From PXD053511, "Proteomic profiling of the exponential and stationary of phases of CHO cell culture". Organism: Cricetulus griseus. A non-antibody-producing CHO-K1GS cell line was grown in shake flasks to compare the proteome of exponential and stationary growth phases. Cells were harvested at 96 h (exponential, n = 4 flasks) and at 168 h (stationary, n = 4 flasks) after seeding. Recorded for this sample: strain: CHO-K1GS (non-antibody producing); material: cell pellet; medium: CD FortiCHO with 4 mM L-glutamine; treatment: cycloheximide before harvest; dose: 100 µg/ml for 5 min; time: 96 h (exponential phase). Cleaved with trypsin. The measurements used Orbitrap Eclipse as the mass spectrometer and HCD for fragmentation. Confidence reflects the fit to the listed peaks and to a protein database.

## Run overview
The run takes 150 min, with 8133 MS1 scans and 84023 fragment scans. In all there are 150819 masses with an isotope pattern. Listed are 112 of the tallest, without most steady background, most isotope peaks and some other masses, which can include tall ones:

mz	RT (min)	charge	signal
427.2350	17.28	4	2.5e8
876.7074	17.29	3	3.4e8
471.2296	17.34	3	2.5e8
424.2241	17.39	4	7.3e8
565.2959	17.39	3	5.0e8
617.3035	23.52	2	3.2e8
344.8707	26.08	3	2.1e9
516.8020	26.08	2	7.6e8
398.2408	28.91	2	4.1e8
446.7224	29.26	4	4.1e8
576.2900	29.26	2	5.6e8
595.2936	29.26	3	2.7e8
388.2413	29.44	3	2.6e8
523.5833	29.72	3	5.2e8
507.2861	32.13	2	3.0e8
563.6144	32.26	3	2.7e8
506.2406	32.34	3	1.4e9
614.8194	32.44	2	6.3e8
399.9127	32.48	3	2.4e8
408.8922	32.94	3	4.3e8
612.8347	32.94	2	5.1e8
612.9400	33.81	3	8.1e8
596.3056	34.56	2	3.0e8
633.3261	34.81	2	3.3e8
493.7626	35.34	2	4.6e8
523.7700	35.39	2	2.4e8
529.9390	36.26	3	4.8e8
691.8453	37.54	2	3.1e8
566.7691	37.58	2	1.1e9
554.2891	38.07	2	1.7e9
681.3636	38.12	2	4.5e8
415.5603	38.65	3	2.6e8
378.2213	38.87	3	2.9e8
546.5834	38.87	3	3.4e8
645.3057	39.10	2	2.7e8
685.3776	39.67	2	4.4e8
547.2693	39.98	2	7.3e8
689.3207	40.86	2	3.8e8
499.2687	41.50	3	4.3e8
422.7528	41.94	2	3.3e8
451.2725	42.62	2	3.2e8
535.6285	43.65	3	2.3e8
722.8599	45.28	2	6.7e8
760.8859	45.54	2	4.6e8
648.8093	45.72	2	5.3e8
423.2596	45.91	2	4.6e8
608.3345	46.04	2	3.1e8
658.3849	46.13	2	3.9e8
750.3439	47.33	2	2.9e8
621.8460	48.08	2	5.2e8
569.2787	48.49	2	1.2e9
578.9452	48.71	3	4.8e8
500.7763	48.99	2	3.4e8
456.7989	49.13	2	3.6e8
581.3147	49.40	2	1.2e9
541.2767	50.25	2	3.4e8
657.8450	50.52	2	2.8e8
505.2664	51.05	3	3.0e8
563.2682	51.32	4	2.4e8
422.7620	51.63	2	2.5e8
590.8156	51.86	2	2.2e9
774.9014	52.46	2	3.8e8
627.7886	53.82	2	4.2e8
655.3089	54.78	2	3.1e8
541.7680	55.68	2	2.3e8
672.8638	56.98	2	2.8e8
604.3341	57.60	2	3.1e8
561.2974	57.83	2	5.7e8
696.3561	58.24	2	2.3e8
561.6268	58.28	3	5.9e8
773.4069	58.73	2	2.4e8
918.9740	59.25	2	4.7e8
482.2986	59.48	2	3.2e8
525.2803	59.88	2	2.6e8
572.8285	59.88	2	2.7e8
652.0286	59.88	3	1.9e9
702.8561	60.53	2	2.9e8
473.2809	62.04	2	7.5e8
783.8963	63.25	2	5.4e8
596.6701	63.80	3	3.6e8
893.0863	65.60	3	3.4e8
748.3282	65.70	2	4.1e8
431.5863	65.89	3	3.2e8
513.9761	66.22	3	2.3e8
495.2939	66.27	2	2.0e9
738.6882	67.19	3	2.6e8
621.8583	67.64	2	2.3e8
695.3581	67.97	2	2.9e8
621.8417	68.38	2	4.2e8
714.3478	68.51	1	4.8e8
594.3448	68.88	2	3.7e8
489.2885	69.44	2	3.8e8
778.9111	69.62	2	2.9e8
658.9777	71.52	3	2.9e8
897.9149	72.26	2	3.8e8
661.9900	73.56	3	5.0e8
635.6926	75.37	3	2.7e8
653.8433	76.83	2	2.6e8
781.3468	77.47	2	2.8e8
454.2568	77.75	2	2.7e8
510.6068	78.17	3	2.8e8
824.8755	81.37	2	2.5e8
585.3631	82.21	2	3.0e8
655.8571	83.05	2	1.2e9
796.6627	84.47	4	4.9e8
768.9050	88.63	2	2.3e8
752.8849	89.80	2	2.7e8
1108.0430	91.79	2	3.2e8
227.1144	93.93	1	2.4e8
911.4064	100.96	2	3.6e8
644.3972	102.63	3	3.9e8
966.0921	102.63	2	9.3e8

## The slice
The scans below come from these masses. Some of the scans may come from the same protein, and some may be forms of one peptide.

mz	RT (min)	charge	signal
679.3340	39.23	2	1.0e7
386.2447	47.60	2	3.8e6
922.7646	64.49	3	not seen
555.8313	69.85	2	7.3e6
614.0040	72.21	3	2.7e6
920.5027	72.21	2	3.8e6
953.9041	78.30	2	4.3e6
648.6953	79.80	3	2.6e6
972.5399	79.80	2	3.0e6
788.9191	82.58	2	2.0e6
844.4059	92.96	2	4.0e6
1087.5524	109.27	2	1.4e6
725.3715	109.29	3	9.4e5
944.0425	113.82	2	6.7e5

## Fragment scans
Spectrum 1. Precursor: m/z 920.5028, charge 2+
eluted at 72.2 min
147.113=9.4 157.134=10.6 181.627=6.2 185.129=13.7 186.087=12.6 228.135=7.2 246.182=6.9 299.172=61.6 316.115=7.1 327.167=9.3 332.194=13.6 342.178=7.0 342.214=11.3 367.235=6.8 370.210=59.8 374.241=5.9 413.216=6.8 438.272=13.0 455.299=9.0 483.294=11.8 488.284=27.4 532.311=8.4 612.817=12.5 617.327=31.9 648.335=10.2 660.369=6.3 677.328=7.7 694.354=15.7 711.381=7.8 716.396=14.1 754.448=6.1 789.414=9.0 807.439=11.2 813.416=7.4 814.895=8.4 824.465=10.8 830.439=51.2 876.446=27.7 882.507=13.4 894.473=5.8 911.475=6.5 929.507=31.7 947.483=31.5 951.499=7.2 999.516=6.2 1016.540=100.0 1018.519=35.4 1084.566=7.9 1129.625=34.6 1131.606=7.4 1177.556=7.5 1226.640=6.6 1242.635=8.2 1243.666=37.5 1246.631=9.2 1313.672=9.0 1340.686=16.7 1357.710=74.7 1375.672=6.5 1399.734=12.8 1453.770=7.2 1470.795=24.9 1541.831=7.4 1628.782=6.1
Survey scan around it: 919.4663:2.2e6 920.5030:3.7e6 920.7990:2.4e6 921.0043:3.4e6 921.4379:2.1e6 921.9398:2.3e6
Fragment ions: y(1) = 147.113 | y(2) = 246.182 | y(3) = 374.241 | y(4) = 488.284 | y(5) = 617.327 | y(6) = 716.396 | y(7) = 830.439 | y(8) = 929.507 | y(9) = 1016.540 | y(10) = 1129.625 | y(11) = 1243.666 | y(12) = 1357.710 | y(13) = 1470.795 | y(14) = 1541.831 | b(2) = 185.129 | b(3) = 299.172 | b(4) = 370.210 | b(5) = 483.294 | b(7) = 711.381 | b(8) = 824.465 | y(7)-NH3 = 813.416 | y(9)-NH3 = 999.516 | y(11)-NH3 = 1226.640 | y(12)-NH3 = 1340.686 | y(13)-NH3 = 1453.770 | b(7)-NH3 = 694.354 | b(8)-NH3 = 807.439 | b(9)-NH3 = 894.473 | a(2) = 157.134 | a(4) = 342.214 | a(5) = 455.299 | int NA = 186.087 | int LN = 228.135 | int LNN = 342.178 | int NALN = 413.216
Proposed peptide: ALNALNNLSVNVENQVK (0.99)
Source protein: Armadillo repeat containing 10 (Armc10, A0A8C2MY30)
Probably mixed in: KGLQVDLQSDGTAAEDIAASEQSLGQK, charge 3, m/z 920.46; its peaks: y(3) = 332.194 | y(5) = 532.311 | y(6) = 660.369 | b(7) = 754.448 | y(7) = 789.414 | y(8) = 876.446 | b(8) = 882.507 | y(9) = 947.483 | y(10) = 1018.519 | b(10) = 1084.566 | y(11) = 1131.606 | b(12) = 1242.635 | y(12) = 1246.631 | b(13) = 1313.672 | y(13) = 1375.672 | b(16) = 1628.782

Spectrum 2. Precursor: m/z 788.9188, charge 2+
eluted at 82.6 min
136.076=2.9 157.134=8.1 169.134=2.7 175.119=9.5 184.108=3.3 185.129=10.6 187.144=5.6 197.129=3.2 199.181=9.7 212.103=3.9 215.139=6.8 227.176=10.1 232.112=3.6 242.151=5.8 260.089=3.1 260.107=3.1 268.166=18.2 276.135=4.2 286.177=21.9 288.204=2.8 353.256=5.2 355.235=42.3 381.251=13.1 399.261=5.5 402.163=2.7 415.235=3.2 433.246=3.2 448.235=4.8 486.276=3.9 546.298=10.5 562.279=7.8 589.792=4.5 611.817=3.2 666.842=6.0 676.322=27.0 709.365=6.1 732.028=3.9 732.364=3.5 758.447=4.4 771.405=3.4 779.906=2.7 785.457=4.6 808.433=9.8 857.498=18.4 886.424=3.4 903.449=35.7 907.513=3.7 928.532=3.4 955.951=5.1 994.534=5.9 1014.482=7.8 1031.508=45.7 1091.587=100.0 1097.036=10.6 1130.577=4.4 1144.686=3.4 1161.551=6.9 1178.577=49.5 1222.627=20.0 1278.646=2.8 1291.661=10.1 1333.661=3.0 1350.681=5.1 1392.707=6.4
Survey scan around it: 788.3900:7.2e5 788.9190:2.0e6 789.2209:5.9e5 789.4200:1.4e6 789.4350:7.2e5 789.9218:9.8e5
Fragment ions: y(1) = 175.119 | y(2) = 288.204 | y(3) = 448.235 | y(4) = 562.279 | y(5) = 676.322 | y(7) = 903.449 | y(8) = 1031.508 | y(9) = 1178.577 | y(9)++ = 589.792 | y(10) = 1291.661 | y(11) = 1392.707 | b(2) = 185.129 | b(3) = 286.177 | b(4) = 399.261 | y(7)-NH3 = 886.424 | y(8)-NH3 = 1014.482 | y(9)-NH3 = 1161.551 | b(3)-H2O = 268.166 | b(4)-H2O = 381.251 | b(7)-NH3 = 771.405 | a(2) = 157.134 | p-H2O++ = 779.906 | int LT-CO = 187.144 | int LT-H2O = 197.129 | int LT = 215.139 | int FQ = 276.135
Proposed peptide: ALTLFQNINNC[Carbamidomethyl]LR (0.99)
Source protein: Armadillo repeat containing 10 (Armc10, A0A8C2MY30)
Probably mixed in: LLQMPSVVNYSGLR, charge 2, m/z 788.93; its peaks: b(2) = 227.176 | b(3) = 355.235 | b(4) = 486.276 | y(6) = 709.365 | y(7) = 808.433 | y(9) = 994.534 | y(10) = 1091.587 | y(11) = 1222.627 | y(12) = 1350.681

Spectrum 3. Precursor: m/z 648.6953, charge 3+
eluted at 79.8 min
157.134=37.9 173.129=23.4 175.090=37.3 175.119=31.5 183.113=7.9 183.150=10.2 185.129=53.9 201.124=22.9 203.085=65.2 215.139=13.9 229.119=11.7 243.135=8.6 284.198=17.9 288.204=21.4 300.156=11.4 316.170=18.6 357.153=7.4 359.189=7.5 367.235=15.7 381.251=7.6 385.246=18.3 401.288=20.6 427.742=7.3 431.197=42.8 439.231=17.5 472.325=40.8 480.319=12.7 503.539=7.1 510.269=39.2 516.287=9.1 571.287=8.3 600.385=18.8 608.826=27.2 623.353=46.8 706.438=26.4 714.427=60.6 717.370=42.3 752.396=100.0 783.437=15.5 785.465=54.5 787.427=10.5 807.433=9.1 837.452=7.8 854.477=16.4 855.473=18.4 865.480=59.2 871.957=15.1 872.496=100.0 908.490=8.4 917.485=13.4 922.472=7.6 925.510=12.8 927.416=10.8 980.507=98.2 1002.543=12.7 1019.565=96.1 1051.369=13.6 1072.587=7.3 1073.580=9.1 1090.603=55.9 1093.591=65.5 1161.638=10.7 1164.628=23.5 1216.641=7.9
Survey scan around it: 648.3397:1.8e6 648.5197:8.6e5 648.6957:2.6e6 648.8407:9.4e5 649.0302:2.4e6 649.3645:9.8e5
Fragment ions: y(1) = 175.119 | y(2) = 288.204 | y(3) = 401.288 | y(4) = 472.325 | y(5) = 600.385 | y(6) = 714.427 | y(7) = 785.465 | y(8) = 872.496 | y(9) = 1019.565 | y(10) = 1090.603 | y(11) = 1161.638 | b(2) = 185.129 | b(3) = 284.198 | b(4) = 385.246 | b(8) = 783.437 | b(9) = 854.477 | b(10) = 925.510 | b(11) = 1072.587 | y(8)-NH3 = 855.473 | y(8)-H2O++ = 427.742 | y(9)-NH3 = 1002.543 | y(10)-NH3 = 1073.580 | y(17)-NH3++ = 871.957 | b(4)-H2O = 367.235 | b(5)-H2O = 480.319 | b(9)-NH3 = 837.452 | b(10)-NH3 = 908.490 | a(2) = 157.134 | int VT-CO = 173.129 | int VT-H2O = 183.113 | int VT = 201.124 | int TL = 215.139 | int GNNA = 357.153
Proposed peptide: ALVTLGNNAAFSANQAIIR (0.99)
Source protein: Armadillo repeat containing 10 (Armc10, A0A8C2MY30)

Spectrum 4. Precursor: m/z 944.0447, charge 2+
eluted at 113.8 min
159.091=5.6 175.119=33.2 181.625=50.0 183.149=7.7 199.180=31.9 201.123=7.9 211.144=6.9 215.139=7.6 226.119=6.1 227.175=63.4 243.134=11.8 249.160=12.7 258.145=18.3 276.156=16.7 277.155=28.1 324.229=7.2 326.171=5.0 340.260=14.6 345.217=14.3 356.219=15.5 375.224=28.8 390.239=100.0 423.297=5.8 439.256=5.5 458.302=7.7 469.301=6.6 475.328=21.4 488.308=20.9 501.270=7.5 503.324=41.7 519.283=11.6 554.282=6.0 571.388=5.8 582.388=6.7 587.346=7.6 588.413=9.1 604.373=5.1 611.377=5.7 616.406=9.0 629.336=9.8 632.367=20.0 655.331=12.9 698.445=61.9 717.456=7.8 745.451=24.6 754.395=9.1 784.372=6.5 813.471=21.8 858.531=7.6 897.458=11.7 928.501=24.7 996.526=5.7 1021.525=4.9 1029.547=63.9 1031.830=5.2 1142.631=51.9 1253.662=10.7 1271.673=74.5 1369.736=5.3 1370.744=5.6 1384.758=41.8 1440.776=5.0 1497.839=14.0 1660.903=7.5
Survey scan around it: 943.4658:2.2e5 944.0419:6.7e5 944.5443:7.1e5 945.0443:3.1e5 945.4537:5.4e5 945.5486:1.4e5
Fragment ions: y(2) = 276.156 | y(3) = 375.224 | y(4) = 488.308 | y(6) = 698.445 | y(7) = 813.471 | y(8) = 928.501 | y(9) = 1029.547 | y(10) = 1142.631 | y(11) = 1271.673 | y(12) = 1384.758 | y(13) = 1497.839 | y(14) = 1660.903 | b(2) = 227.175 | b(3) = 390.239 | b(4) = 503.324 | b(5) = 616.406 | b(6) = 745.451 | b(7) = 858.531 | y(2)-H2O = 258.145 | y(11)-H2O = 1253.662 | a(2) = 199.180 | a(4) = 475.328 | a(5) = 588.413 | a(6) = 717.456 | int PI-CO = 183.149 | int PI = 211.144 | int LT = 215.139 | int LE = 243.134 | int LY-CO = 249.160 | int LY = 277.155 | int PII = 324.229 | int DPI = 326.171 | int LLE = 356.219 | int PIIV = 423.297 | int DPII = 439.256 | int LLEL = 469.301 | int YLLE = 519.283
Proposed peptide: LLYLLELTDDPIIVEK (0.99)
Source protein: Armadillo repeat containing 10 (Armc10, A0A8C2MY30)

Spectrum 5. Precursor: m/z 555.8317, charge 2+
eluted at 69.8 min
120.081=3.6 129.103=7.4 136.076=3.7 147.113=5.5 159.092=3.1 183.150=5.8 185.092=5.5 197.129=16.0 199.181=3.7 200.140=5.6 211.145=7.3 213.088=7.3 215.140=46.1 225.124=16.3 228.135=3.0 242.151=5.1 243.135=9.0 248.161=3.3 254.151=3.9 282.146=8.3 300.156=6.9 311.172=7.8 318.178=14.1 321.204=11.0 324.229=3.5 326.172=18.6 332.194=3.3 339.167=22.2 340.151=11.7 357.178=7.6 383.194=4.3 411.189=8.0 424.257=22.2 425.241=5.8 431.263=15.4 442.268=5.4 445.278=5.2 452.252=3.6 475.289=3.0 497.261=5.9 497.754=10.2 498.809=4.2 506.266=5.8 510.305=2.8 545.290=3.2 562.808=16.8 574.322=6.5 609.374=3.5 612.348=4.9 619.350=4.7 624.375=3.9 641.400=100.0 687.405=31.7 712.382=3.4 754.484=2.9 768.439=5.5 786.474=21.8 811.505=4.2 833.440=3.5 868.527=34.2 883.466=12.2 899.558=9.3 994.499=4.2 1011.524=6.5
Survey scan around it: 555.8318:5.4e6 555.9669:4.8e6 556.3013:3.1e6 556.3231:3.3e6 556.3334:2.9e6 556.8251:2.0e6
Fragment ions: y(1) = 147.113 | y(3) = 318.178 | y(4) = 431.263 | y(6) = 641.400 | y(6)++ = 321.204 | y(7) = 754.484 | y(8) = 811.505 | y(9) = 868.527 | b(2) = 243.135 | b(3) = 300.156 | b(4) = 357.178 | y(1)-H2O = 129.103 | y(6)-NH3 = 624.375 | b(2)-H2O = 225.124 | b(3)-H2O = 282.146 | b(4)-H2O = 339.167 | b(5)-H2O = 452.252 | a(2) = 215.140 | int IP-CO = 183.150 | int IP = 211.145 | int LGG = 228.135 | int IPI = 324.229
Proposed peptide: ELGGIPIIGNK (0.99)
Source protein: Armadillo repeat containing 10 (Armc10, A0A8C2MY30)
Probably mixed in: DPLVIELGQK, charge 2, m/z 556.32; its peaks: b(2) = 213.088 | b(3) = 326.172 | y(3) = 332.194 | b(4) = 425.241 | y(4) = 445.278 | y(5) = 574.322 | y(6) = 687.405 | y(7) = 786.474 | y(8) = 899.558

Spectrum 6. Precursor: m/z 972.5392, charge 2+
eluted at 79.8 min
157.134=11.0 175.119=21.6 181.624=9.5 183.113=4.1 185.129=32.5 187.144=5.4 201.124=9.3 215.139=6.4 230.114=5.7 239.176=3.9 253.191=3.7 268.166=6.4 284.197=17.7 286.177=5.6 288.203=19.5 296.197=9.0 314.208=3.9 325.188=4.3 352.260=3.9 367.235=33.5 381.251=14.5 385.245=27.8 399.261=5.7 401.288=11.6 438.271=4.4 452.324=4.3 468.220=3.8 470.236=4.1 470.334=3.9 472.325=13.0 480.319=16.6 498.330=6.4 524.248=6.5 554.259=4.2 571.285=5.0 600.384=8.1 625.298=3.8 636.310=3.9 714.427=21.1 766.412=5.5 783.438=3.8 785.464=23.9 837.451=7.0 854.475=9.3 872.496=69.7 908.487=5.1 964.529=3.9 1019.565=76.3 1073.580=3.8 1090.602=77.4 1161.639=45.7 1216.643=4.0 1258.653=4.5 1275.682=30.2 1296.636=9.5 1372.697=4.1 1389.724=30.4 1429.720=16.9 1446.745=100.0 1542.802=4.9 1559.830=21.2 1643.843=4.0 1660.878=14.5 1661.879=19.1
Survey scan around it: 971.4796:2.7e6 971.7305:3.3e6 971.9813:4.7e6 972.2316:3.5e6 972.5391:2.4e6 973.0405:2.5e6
Same neutral mass as scan 3, at another charge and at about the same time. Shared peaks include that scan's y(4), y(5), y(6), y(7), y(8), y(9), y(10) and y(11).
Fragment ions: y(1) = 175.119 | y(2) = 288.203 | y(3) = 401.288 | y(4) = 472.325 | y(5) = 600.384 | y(6) = 714.427 | y(7) = 785.464 | y(8) = 872.496 | y(9) = 1019.565 | y(10) = 1090.602 | y(11) = 1161.639 | y(12) = 1275.682 | y(13) = 1389.724 | y(14) = 1446.745 | y(15) = 1559.830 | y(16) = 1660.878 | b(2) = 185.129 | b(3) = 284.197 | b(4) = 385.245 | b(5) = 498.330 | b(8) = 783.438 | b(9) = 854.475 | y(10)-NH3 = 1073.580 | y(12)-NH3 = 1258.653 | y(13)-NH3 = 1372.697 | y(14)-NH3 = 1429.720 | y(15)-NH3 = 1542.802 | y(16)-NH3 = 1643.843 | b(4)-H2O = 367.235 | b(5)-H2O = 480.319 | b(8)-NH3 = 766.412 | b(9)-NH3 = 837.451 | b(10)-NH3 = 908.487 | a(2) = 157.134 | a(5) = 470.334 | int VT-H2O = 183.113 | int TL-CO = 187.144 | int VT = 201.124 | int TL = 215.139 | int LVT-H2O = 296.197 | int LVT = 314.208 | y(16) 13C = 1661.879
Proposed peptide: ALVTLGNNAAFSANQAIIR (0.99)
Source protein: Armadillo repeat containing 10 (Armc10, A0A8C2MY30)

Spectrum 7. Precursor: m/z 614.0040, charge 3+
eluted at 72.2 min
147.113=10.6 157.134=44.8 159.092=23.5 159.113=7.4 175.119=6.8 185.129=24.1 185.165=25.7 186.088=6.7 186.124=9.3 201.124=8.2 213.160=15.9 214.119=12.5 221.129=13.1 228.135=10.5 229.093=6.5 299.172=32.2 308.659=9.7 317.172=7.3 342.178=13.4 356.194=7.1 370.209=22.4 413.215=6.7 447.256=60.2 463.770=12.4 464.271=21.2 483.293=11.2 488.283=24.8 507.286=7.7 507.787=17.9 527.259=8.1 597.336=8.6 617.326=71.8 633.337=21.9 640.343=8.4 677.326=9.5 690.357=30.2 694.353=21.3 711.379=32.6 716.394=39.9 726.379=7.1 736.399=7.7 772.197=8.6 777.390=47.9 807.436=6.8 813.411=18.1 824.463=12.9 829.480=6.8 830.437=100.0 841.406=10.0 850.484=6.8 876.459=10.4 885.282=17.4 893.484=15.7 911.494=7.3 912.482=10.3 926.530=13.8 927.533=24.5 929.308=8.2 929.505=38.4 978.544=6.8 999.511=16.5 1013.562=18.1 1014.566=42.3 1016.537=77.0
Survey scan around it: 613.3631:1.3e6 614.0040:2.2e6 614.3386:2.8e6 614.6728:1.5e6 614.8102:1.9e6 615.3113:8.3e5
Same neutral mass as scan 1, at another charge and at about the same time. Shared peaks include that scan's b(8), y(1), y(4), y(5), y(6), y(7), y(8) and y(9).
Fragment ions: y(1) = 147.113 | y(4) = 488.283 | y(5) = 617.326 | y(6) = 716.394 | y(7) = 830.437 | y(8) = 929.505 | y(9) = 1016.537 | b(2) = 185.129 | b(3) = 299.172 | b(4) = 370.209 | b(5) = 483.293 | b(6) = 597.336 | b(7) = 711.379 | b(8) = 824.463 | b(9) = 911.494 | y(7)-NH3 = 813.411 | y(8)-NH3 = 912.482 | y(9)-NH3 = 999.511 | b(7)-NH3 = 694.353 | b(8)-NH3 = 807.436 | b(9)-H2O = 893.484 | a(2) = 157.134 | int NA = 186.088 | int VN-CO = 186.124 | int LS = 201.124 | int VN = 214.119 | int LN = 228.135 | int NN = 229.093 | int LNN = 342.178 | int NALN = 413.215
Proposed peptide: ALNALNNLSVNVENQVK (0.99)
Source protein: Armadillo repeat containing 10 (Armc10, A0A8C2MY30)

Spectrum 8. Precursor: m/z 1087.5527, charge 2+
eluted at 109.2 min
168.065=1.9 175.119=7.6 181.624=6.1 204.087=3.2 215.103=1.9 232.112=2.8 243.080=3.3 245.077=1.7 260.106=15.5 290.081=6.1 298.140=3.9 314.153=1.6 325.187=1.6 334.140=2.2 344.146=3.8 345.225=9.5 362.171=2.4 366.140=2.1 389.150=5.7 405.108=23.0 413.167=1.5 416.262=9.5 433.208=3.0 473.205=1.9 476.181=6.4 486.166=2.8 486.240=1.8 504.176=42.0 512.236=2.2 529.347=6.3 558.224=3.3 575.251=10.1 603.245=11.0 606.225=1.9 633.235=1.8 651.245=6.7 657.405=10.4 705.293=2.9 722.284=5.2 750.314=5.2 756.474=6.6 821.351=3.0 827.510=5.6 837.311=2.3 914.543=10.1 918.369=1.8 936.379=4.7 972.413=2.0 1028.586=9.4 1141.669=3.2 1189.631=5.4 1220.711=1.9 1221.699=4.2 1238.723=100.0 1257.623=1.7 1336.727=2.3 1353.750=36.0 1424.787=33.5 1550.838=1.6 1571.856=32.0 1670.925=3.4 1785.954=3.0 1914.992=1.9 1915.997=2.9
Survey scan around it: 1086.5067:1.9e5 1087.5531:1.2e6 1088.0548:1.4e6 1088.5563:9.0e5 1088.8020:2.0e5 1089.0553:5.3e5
Fragment ions: y(1) = 175.119 | y(3) = 345.225 | y(4) = 416.262 | y(5) = 529.347 | y(6) = 657.405 | y(7) = 756.474 | y(8) = 827.510 | y(9) = 914.543 | y(10) = 1028.586 | y(11) = 1141.669 | y(12) = 1238.723 | y(13) = 1353.750 | y(14) = 1424.787 | y(15) = 1571.856 | y(16) = 1670.925 | y(17) = 1785.954 | y(18) = 1914.992 | b(2) = 260.106 | b(3) = 389.150 | b(4) = 504.176 | b(5) = 603.245 | b(6) = 750.314 | b(7) = 821.351 | b(8) = 936.379 | y(12)-H2O = 1220.711 | y(12)-NH3 = 1221.699 | y(13)-NH3 = 1336.727 | b(4)-H2O = 486.166 | b(8)-H2O = 918.369 | a(2) = 232.112 | a(4) = 476.181 | a(5) = 575.251 | int DV = 215.103 | int ED = 245.077 | int C[Carbamidomethyl]E = 290.081 | int PLN = 325.187 | int FAD = 334.140 | int EDV = 344.146 | int DVF = 362.171 | int C[Carbamidomethyl]ED = 405.108 | int DVFA = 433.208 | y(18) 13C = 1915.997
Proposed peptide: VC[Carbamidomethyl]EDVFADPLNSAVQLAGLR (0.99)
Source protein: Armadillo repeat containing 10 (Armc10, A0A8C2MY30)

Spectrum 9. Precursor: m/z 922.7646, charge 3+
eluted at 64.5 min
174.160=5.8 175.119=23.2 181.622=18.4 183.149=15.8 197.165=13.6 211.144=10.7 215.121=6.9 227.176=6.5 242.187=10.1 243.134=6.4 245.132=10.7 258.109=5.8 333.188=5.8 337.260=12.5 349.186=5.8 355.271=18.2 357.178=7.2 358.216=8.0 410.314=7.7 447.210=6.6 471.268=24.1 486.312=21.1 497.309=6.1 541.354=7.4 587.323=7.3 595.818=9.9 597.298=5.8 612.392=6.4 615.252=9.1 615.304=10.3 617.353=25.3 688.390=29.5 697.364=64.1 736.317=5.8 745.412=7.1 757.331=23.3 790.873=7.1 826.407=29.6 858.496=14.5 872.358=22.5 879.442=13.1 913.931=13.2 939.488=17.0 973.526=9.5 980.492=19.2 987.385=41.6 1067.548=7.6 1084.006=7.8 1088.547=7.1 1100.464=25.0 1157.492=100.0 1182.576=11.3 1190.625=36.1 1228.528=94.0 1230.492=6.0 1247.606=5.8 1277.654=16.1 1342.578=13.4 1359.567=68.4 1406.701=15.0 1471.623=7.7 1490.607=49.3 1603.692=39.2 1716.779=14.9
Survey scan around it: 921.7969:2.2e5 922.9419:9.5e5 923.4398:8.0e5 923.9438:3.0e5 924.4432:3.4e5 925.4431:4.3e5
Fragment ions: y(1) = 175.119 | y(4) = 471.268 | y(6) = 697.364 | y(6)++ = 349.186 | y(7) = 826.407 | y(8) = 939.488 | y(9) = 1067.548 | y(10) = 1182.576 | b(10)++ = 615.252 | b(11) = 1342.578 | b(12) = 1471.623 | b(12)++ = 736.317 | y(11)-H2O = 1277.654 | y(12)-H2O = 1406.701 | int LDQ = 357.178
Proposed peptide: ESPREDEEQELELDQLEPEPQAR (0.99)
Source protein: Piezo-type mechanosensitive ion channel component 1 isoform X2 (Piezo1, A0A9J7FS38)
Probably mixed in: KLLMMAGIDDC[Carbamidomethyl]YTSAR, charge 2, m/z 922.94; its peaks: b(2) = 242.187 | y(3) = 333.188 | b(3) = 355.271 | b(4) = 486.312 | y(5) = 597.298 | b(5) = 617.353 | b(6) = 688.390 | b(7) = 745.412 | y(6) = 757.331 | b(8) = 858.496 | y(7) = 872.358 | b(9) = 973.526 | y(8) = 987.385 | b(10) = 1088.547 | y(9) = 1100.464 | y(10) = 1157.492 | y(11) = 1228.528 | y(12) = 1359.567 | y(13) = 1490.607 | y(14) = 1603.692 | y(15) = 1716.779

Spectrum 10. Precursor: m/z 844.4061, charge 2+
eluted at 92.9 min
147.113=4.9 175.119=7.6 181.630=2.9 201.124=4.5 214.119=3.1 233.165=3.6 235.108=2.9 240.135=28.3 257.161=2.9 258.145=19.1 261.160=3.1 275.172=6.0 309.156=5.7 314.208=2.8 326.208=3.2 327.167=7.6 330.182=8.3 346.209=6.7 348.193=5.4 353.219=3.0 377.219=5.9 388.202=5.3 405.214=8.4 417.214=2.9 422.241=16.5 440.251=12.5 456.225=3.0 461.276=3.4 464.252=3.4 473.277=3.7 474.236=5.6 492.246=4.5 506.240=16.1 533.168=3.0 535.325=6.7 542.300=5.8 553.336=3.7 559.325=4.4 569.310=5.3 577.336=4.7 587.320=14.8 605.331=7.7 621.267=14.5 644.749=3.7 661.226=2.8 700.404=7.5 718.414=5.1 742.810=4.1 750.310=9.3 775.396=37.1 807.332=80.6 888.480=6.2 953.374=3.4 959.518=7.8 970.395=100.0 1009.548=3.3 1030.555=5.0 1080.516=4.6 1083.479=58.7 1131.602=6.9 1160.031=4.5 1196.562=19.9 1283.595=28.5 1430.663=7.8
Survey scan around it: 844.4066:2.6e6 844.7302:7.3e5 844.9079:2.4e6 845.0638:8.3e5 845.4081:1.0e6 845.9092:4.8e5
Fragment ions: y(1) = 147.113 | y(2) = 275.172 | y(3) = 346.209 | y(4) = 506.240 | y(5) = 621.267 | y(6) = 750.310 | y(7) = 807.332 | y(8) = 970.395 | y(9) = 1083.479 | y(10) = 1196.562 | y(11) = 1283.595 | y(12) = 1430.663 | b(3) = 258.145 | b(4) = 405.214 | b(5) = 492.246 | b(6) = 605.331 | b(7) = 718.414 | y(2)-H2O = 257.161 | y(8)-NH3 = 953.374 | b(3)-H2O = 240.135 | b(5)-H2O = 474.236 | b(6)-H2O = 587.320 | b(7)-H2O = 700.404 | a(4) = 377.219 | a(5) = 464.252 | a(6) = 577.336 | int SL = 201.124 | int LF-CO = 233.165 | int FS = 235.108 | int LF = 261.160 | int SLL = 314.208 | int SLF-H2O = 330.182 | int SLF = 348.193 | int LFSL = 461.276
Proposed peptide: GSLFSLLYGEDC[Carbamidomethyl]AQK (0.99)
Source protein: Armadillo repeat containing 10 (Armc10, A0A8C2MY30)

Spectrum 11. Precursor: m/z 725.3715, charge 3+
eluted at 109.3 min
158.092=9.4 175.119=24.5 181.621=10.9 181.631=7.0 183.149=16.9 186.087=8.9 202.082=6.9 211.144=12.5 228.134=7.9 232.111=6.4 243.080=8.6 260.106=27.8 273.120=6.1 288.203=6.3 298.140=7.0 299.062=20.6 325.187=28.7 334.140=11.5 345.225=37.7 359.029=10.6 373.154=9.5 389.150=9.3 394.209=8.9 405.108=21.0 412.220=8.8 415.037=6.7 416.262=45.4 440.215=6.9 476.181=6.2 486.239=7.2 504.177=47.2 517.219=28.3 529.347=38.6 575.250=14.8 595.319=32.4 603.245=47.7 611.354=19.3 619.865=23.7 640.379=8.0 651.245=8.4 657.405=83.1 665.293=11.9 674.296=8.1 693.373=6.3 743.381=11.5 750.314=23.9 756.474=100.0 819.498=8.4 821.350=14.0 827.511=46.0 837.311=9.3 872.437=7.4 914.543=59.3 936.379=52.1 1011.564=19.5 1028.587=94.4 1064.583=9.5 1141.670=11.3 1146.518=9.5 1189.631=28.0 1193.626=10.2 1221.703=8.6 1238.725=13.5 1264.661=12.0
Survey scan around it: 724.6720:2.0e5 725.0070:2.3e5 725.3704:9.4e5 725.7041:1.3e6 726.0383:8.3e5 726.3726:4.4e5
The same neutral mass as scan 8, in a different charge state and at about the same time. The peaks in common include that scan's y(5), y(6), y(7), y(8), y(9), y(10), y(11) and y(12).
Fragment ions: y(1) = 175.119 | y(2) = 288.203 | y(3) = 345.225 | y(4) = 416.262 | y(5) = 529.347 | y(6) = 657.405 | y(7) = 756.474 | y(8) = 827.511 | y(9) = 914.543 | y(10) = 1028.587 | y(11) = 1141.670 | y(12) = 1238.725 | y(12)++ = 619.865 | b(2) = 260.106 | b(3) = 389.150 | b(4) = 504.177 | b(5) = 603.245 | b(6) = 750.314 | b(7) = 821.350 | b(8) = 936.379 | b(10) = 1146.518 | y(1)-NH3 = 158.092 | y(6)-NH3 = 640.379 | y(10)-NH3 = 1011.564 | y(12)-NH3 = 1221.703 | y(12)-NH3++ = 611.354 | a(2) = 232.111 | a(4) = 476.181 | a(5) = 575.250 | int PL-CO = 183.149 | int NS = 202.082 | int PL = 211.144 | int LN = 228.134 | int NSA = 273.120 | int PLN = 325.187 | int FAD = 334.140 | int C[Carbamidomethyl]ED = 405.108 | int PLNS = 412.220 | int DPLN = 440.215
Proposed peptide: VC[Carbamidomethyl]EDVFADPLNSAVQLAGLR (0.99)
Source protein: Armadillo repeat containing 10 (Armc10, A0A8C2MY30)
Probably mixed in: NAAENMLEILGFK, charge 2, m/z 725.38; its peaks: b(2) = 186.087 | y(7) = 819.498 | y(9) = 1064.583 | y(10) = 1193.626 | y(11) = 1264.661

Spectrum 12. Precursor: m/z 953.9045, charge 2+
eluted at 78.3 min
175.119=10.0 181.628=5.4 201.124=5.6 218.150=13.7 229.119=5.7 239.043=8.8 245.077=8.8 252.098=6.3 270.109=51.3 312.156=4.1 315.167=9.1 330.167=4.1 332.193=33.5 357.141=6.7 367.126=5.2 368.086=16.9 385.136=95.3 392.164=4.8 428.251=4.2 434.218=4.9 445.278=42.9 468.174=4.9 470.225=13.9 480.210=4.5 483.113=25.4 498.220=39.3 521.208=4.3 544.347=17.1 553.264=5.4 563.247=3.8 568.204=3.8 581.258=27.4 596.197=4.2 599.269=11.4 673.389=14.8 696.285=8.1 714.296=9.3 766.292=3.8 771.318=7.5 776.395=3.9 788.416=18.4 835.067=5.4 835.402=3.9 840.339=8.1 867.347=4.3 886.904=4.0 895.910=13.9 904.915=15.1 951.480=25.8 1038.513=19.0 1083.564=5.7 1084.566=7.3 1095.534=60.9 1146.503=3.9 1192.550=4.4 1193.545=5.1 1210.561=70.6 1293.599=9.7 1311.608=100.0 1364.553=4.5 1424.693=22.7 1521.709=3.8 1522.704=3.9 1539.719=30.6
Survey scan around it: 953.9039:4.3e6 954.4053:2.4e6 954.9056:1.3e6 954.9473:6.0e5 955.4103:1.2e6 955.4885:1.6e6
Fragment ions: y(2) = 218.150 | y(3) = 332.193 | y(4) = 445.278 | y(5) = 544.347 | y(6) = 673.389 | y(7) = 788.416 | y(8) = 951.480 | y(9) = 1038.513 | y(10) = 1095.534 | y(11) = 1210.561 | y(12) = 1311.608 | y(13) = 1424.693 | y(14) = 1539.719 | b(2) = 239.043 | b(3) = 368.086 | b(4) = 483.113 | b(5) = 596.197 | y(2)-NH3 = 201.124 | y(3)-NH3 = 315.167 | y(4)-NH3 = 428.251 | y(11)-H2O = 1192.550 | y(11)-NH3 = 1193.545 | y(12)-H2O = 1293.599 | y(14)-H2O = 1521.709 | y(14)-NH3 = 1522.704 | b(3)-H3PO4 = 270.109 | b(4)-H3PO4 = 385.136 | b(5)-H3PO4 = 498.220 | b(6)-H3PO4 = 599.269 | b(7)-H3PO4 = 714.296 | b(8)-H3PO4 = 771.318 | b(13)-H3PO4 = 1364.553 | a(5) = 568.204 | p-H3PO4++ = 904.915 | int DL = 229.119 | int ED = 245.077 | int DLT-H2O = 312.156 | int DLT = 330.167
Proposed peptide: S[Phospho]AEDLTDGSYDEVLNAK (0.98)
Source protein: Armadillo repeat containing 10 (Armc10, A0A8C2MY30)

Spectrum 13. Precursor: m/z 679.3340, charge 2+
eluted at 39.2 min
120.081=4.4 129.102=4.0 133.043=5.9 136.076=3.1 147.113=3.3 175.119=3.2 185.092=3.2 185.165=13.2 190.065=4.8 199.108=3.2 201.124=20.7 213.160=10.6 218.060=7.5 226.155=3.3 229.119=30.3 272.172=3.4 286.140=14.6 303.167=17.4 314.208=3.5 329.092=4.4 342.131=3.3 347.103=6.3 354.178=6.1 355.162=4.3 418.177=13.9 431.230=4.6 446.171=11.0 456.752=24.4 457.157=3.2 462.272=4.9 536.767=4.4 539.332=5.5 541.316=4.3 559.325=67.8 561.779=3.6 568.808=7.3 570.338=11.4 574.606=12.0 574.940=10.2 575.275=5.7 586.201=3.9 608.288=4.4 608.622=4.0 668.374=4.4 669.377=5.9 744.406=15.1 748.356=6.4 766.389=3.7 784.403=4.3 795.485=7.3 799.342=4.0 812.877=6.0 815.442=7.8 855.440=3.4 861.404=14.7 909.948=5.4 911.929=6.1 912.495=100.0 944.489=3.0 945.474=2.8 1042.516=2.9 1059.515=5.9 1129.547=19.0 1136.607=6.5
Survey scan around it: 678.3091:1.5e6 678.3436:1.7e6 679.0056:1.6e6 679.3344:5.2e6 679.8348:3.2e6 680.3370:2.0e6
Fragment ions: y(1) = 147.113 | y(4) = 462.272 | y(5) = 559.325 | y(7) = 744.406 | y(8) = 815.442 | y(9) = 912.495 | y(9)++ = 456.752 | y(10)++ = 536.767 | y(11) = 1129.547 | b(2) = 229.119 | b(3) = 286.140 | b(4) = 446.171 | b(8) = 799.342 | y(1)-H2O = 129.102 | a(2) = 201.124 | a(4) = 418.177 | int GC[Carbamidomethyl]-CO = 190.065 | int GC[Carbamidomethyl] = 218.060 | int EGC[Carbamidomethyl]-H2O = 329.092 | int EGC[Carbamidomethyl] = 347.103 | int PAGQ = 354.178 | Imm-F = 120.081 | Imm-C(cam) = 133.043
Proposed peptide: VEGC[Carbamidomethyl]PAGQPPFAK (0.99)
Source protein: Armadillo repeat containing 10 (Armc10, A0A8C2MY30)

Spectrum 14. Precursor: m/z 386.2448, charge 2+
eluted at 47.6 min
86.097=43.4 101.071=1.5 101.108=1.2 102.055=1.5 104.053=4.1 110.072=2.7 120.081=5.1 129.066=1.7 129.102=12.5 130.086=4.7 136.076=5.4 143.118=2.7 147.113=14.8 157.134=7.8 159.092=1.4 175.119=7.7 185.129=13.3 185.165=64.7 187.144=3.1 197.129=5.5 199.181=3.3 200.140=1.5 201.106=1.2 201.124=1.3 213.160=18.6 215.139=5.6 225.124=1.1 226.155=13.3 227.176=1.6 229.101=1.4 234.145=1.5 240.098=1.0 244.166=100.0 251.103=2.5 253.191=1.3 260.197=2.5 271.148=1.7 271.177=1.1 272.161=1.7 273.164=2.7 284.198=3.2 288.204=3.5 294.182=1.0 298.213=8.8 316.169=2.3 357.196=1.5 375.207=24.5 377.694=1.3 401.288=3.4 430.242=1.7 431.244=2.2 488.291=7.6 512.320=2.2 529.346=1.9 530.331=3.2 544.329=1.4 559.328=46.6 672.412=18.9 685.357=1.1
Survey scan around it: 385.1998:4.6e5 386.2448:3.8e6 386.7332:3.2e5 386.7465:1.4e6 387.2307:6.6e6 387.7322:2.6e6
Fragment ions: y(1) = 147.113 | y(2) = 244.166 | y(3) = 375.207 | y(4) = 488.291 | y(5) = 559.328 | y(6) = 672.412 | b(2) = 213.160 | b(3) = 284.198 | y(1)-H2O = 129.102 | y(1)-NH3 = 130.086 | y(2)-H2O = 226.155 | y(3)-H2O = 357.196 | a(2) = 185.165 | int LA-CO = 157.134 | int LA = 185.129 | int MP-CO = 201.106 | int MP = 229.101 | int LAI = 298.213 | int AIM = 316.169 | Imm-L/I = 86.097 | Imm-K = 101.108 | Imm-M = 104.053
Proposed peptide: VLAIMPK (0.99)
Source protein: Armadillo repeat containing 10 (Armc10, A0A8C2MY30)

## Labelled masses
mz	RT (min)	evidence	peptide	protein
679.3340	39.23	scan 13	VEGC[Carbamidomethyl]PAGQPPFAK	Armc10
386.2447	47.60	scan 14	VLAIMPK	Armc10
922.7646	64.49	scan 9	ESPREDEEQELELDQLEPEPQAR	Piezo1
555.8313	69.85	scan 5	ELGGIPIIGNK	Armc10
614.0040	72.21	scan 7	ALNALNNLSVNVENQVK	Armc10
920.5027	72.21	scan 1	ALNALNNLSVNVENQVK	Armc10
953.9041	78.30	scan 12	S[Phospho]AEDLTDGSYDEVLNAK	Armc10
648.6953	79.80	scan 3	ALVTLGNNAAFSANQAIIR	Armc10
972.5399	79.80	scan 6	ALVTLGNNAAFSANQAIIR	Armc10
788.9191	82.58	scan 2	ALTLFQNINNC[Carbamidomethyl]LR	Armc10
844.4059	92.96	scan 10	GSLFSLLYGEDC[Carbamidomethyl]AQK	Armc10
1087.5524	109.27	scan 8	VC[Carbamidomethyl]EDVFADPLNSAVQLAGLR	Armc10
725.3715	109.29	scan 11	VC[Carbamidomethyl]EDVFADPLNSAVQLAGLR	Armc10
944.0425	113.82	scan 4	LLYLLELTDDPIIVEK	Armc10

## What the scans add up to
- Scans 1, 2, 3, 4, 5, 6, 7, 8, 10, 11, 12, 13 and 14: 10 peptides of Armadillo repeat containing 10 (Armc10, A0A8C2MY30). These scans cover residues 43-59, 64-109, 121-137, 145-164, 243-283 and 299-305 of its 306 residues.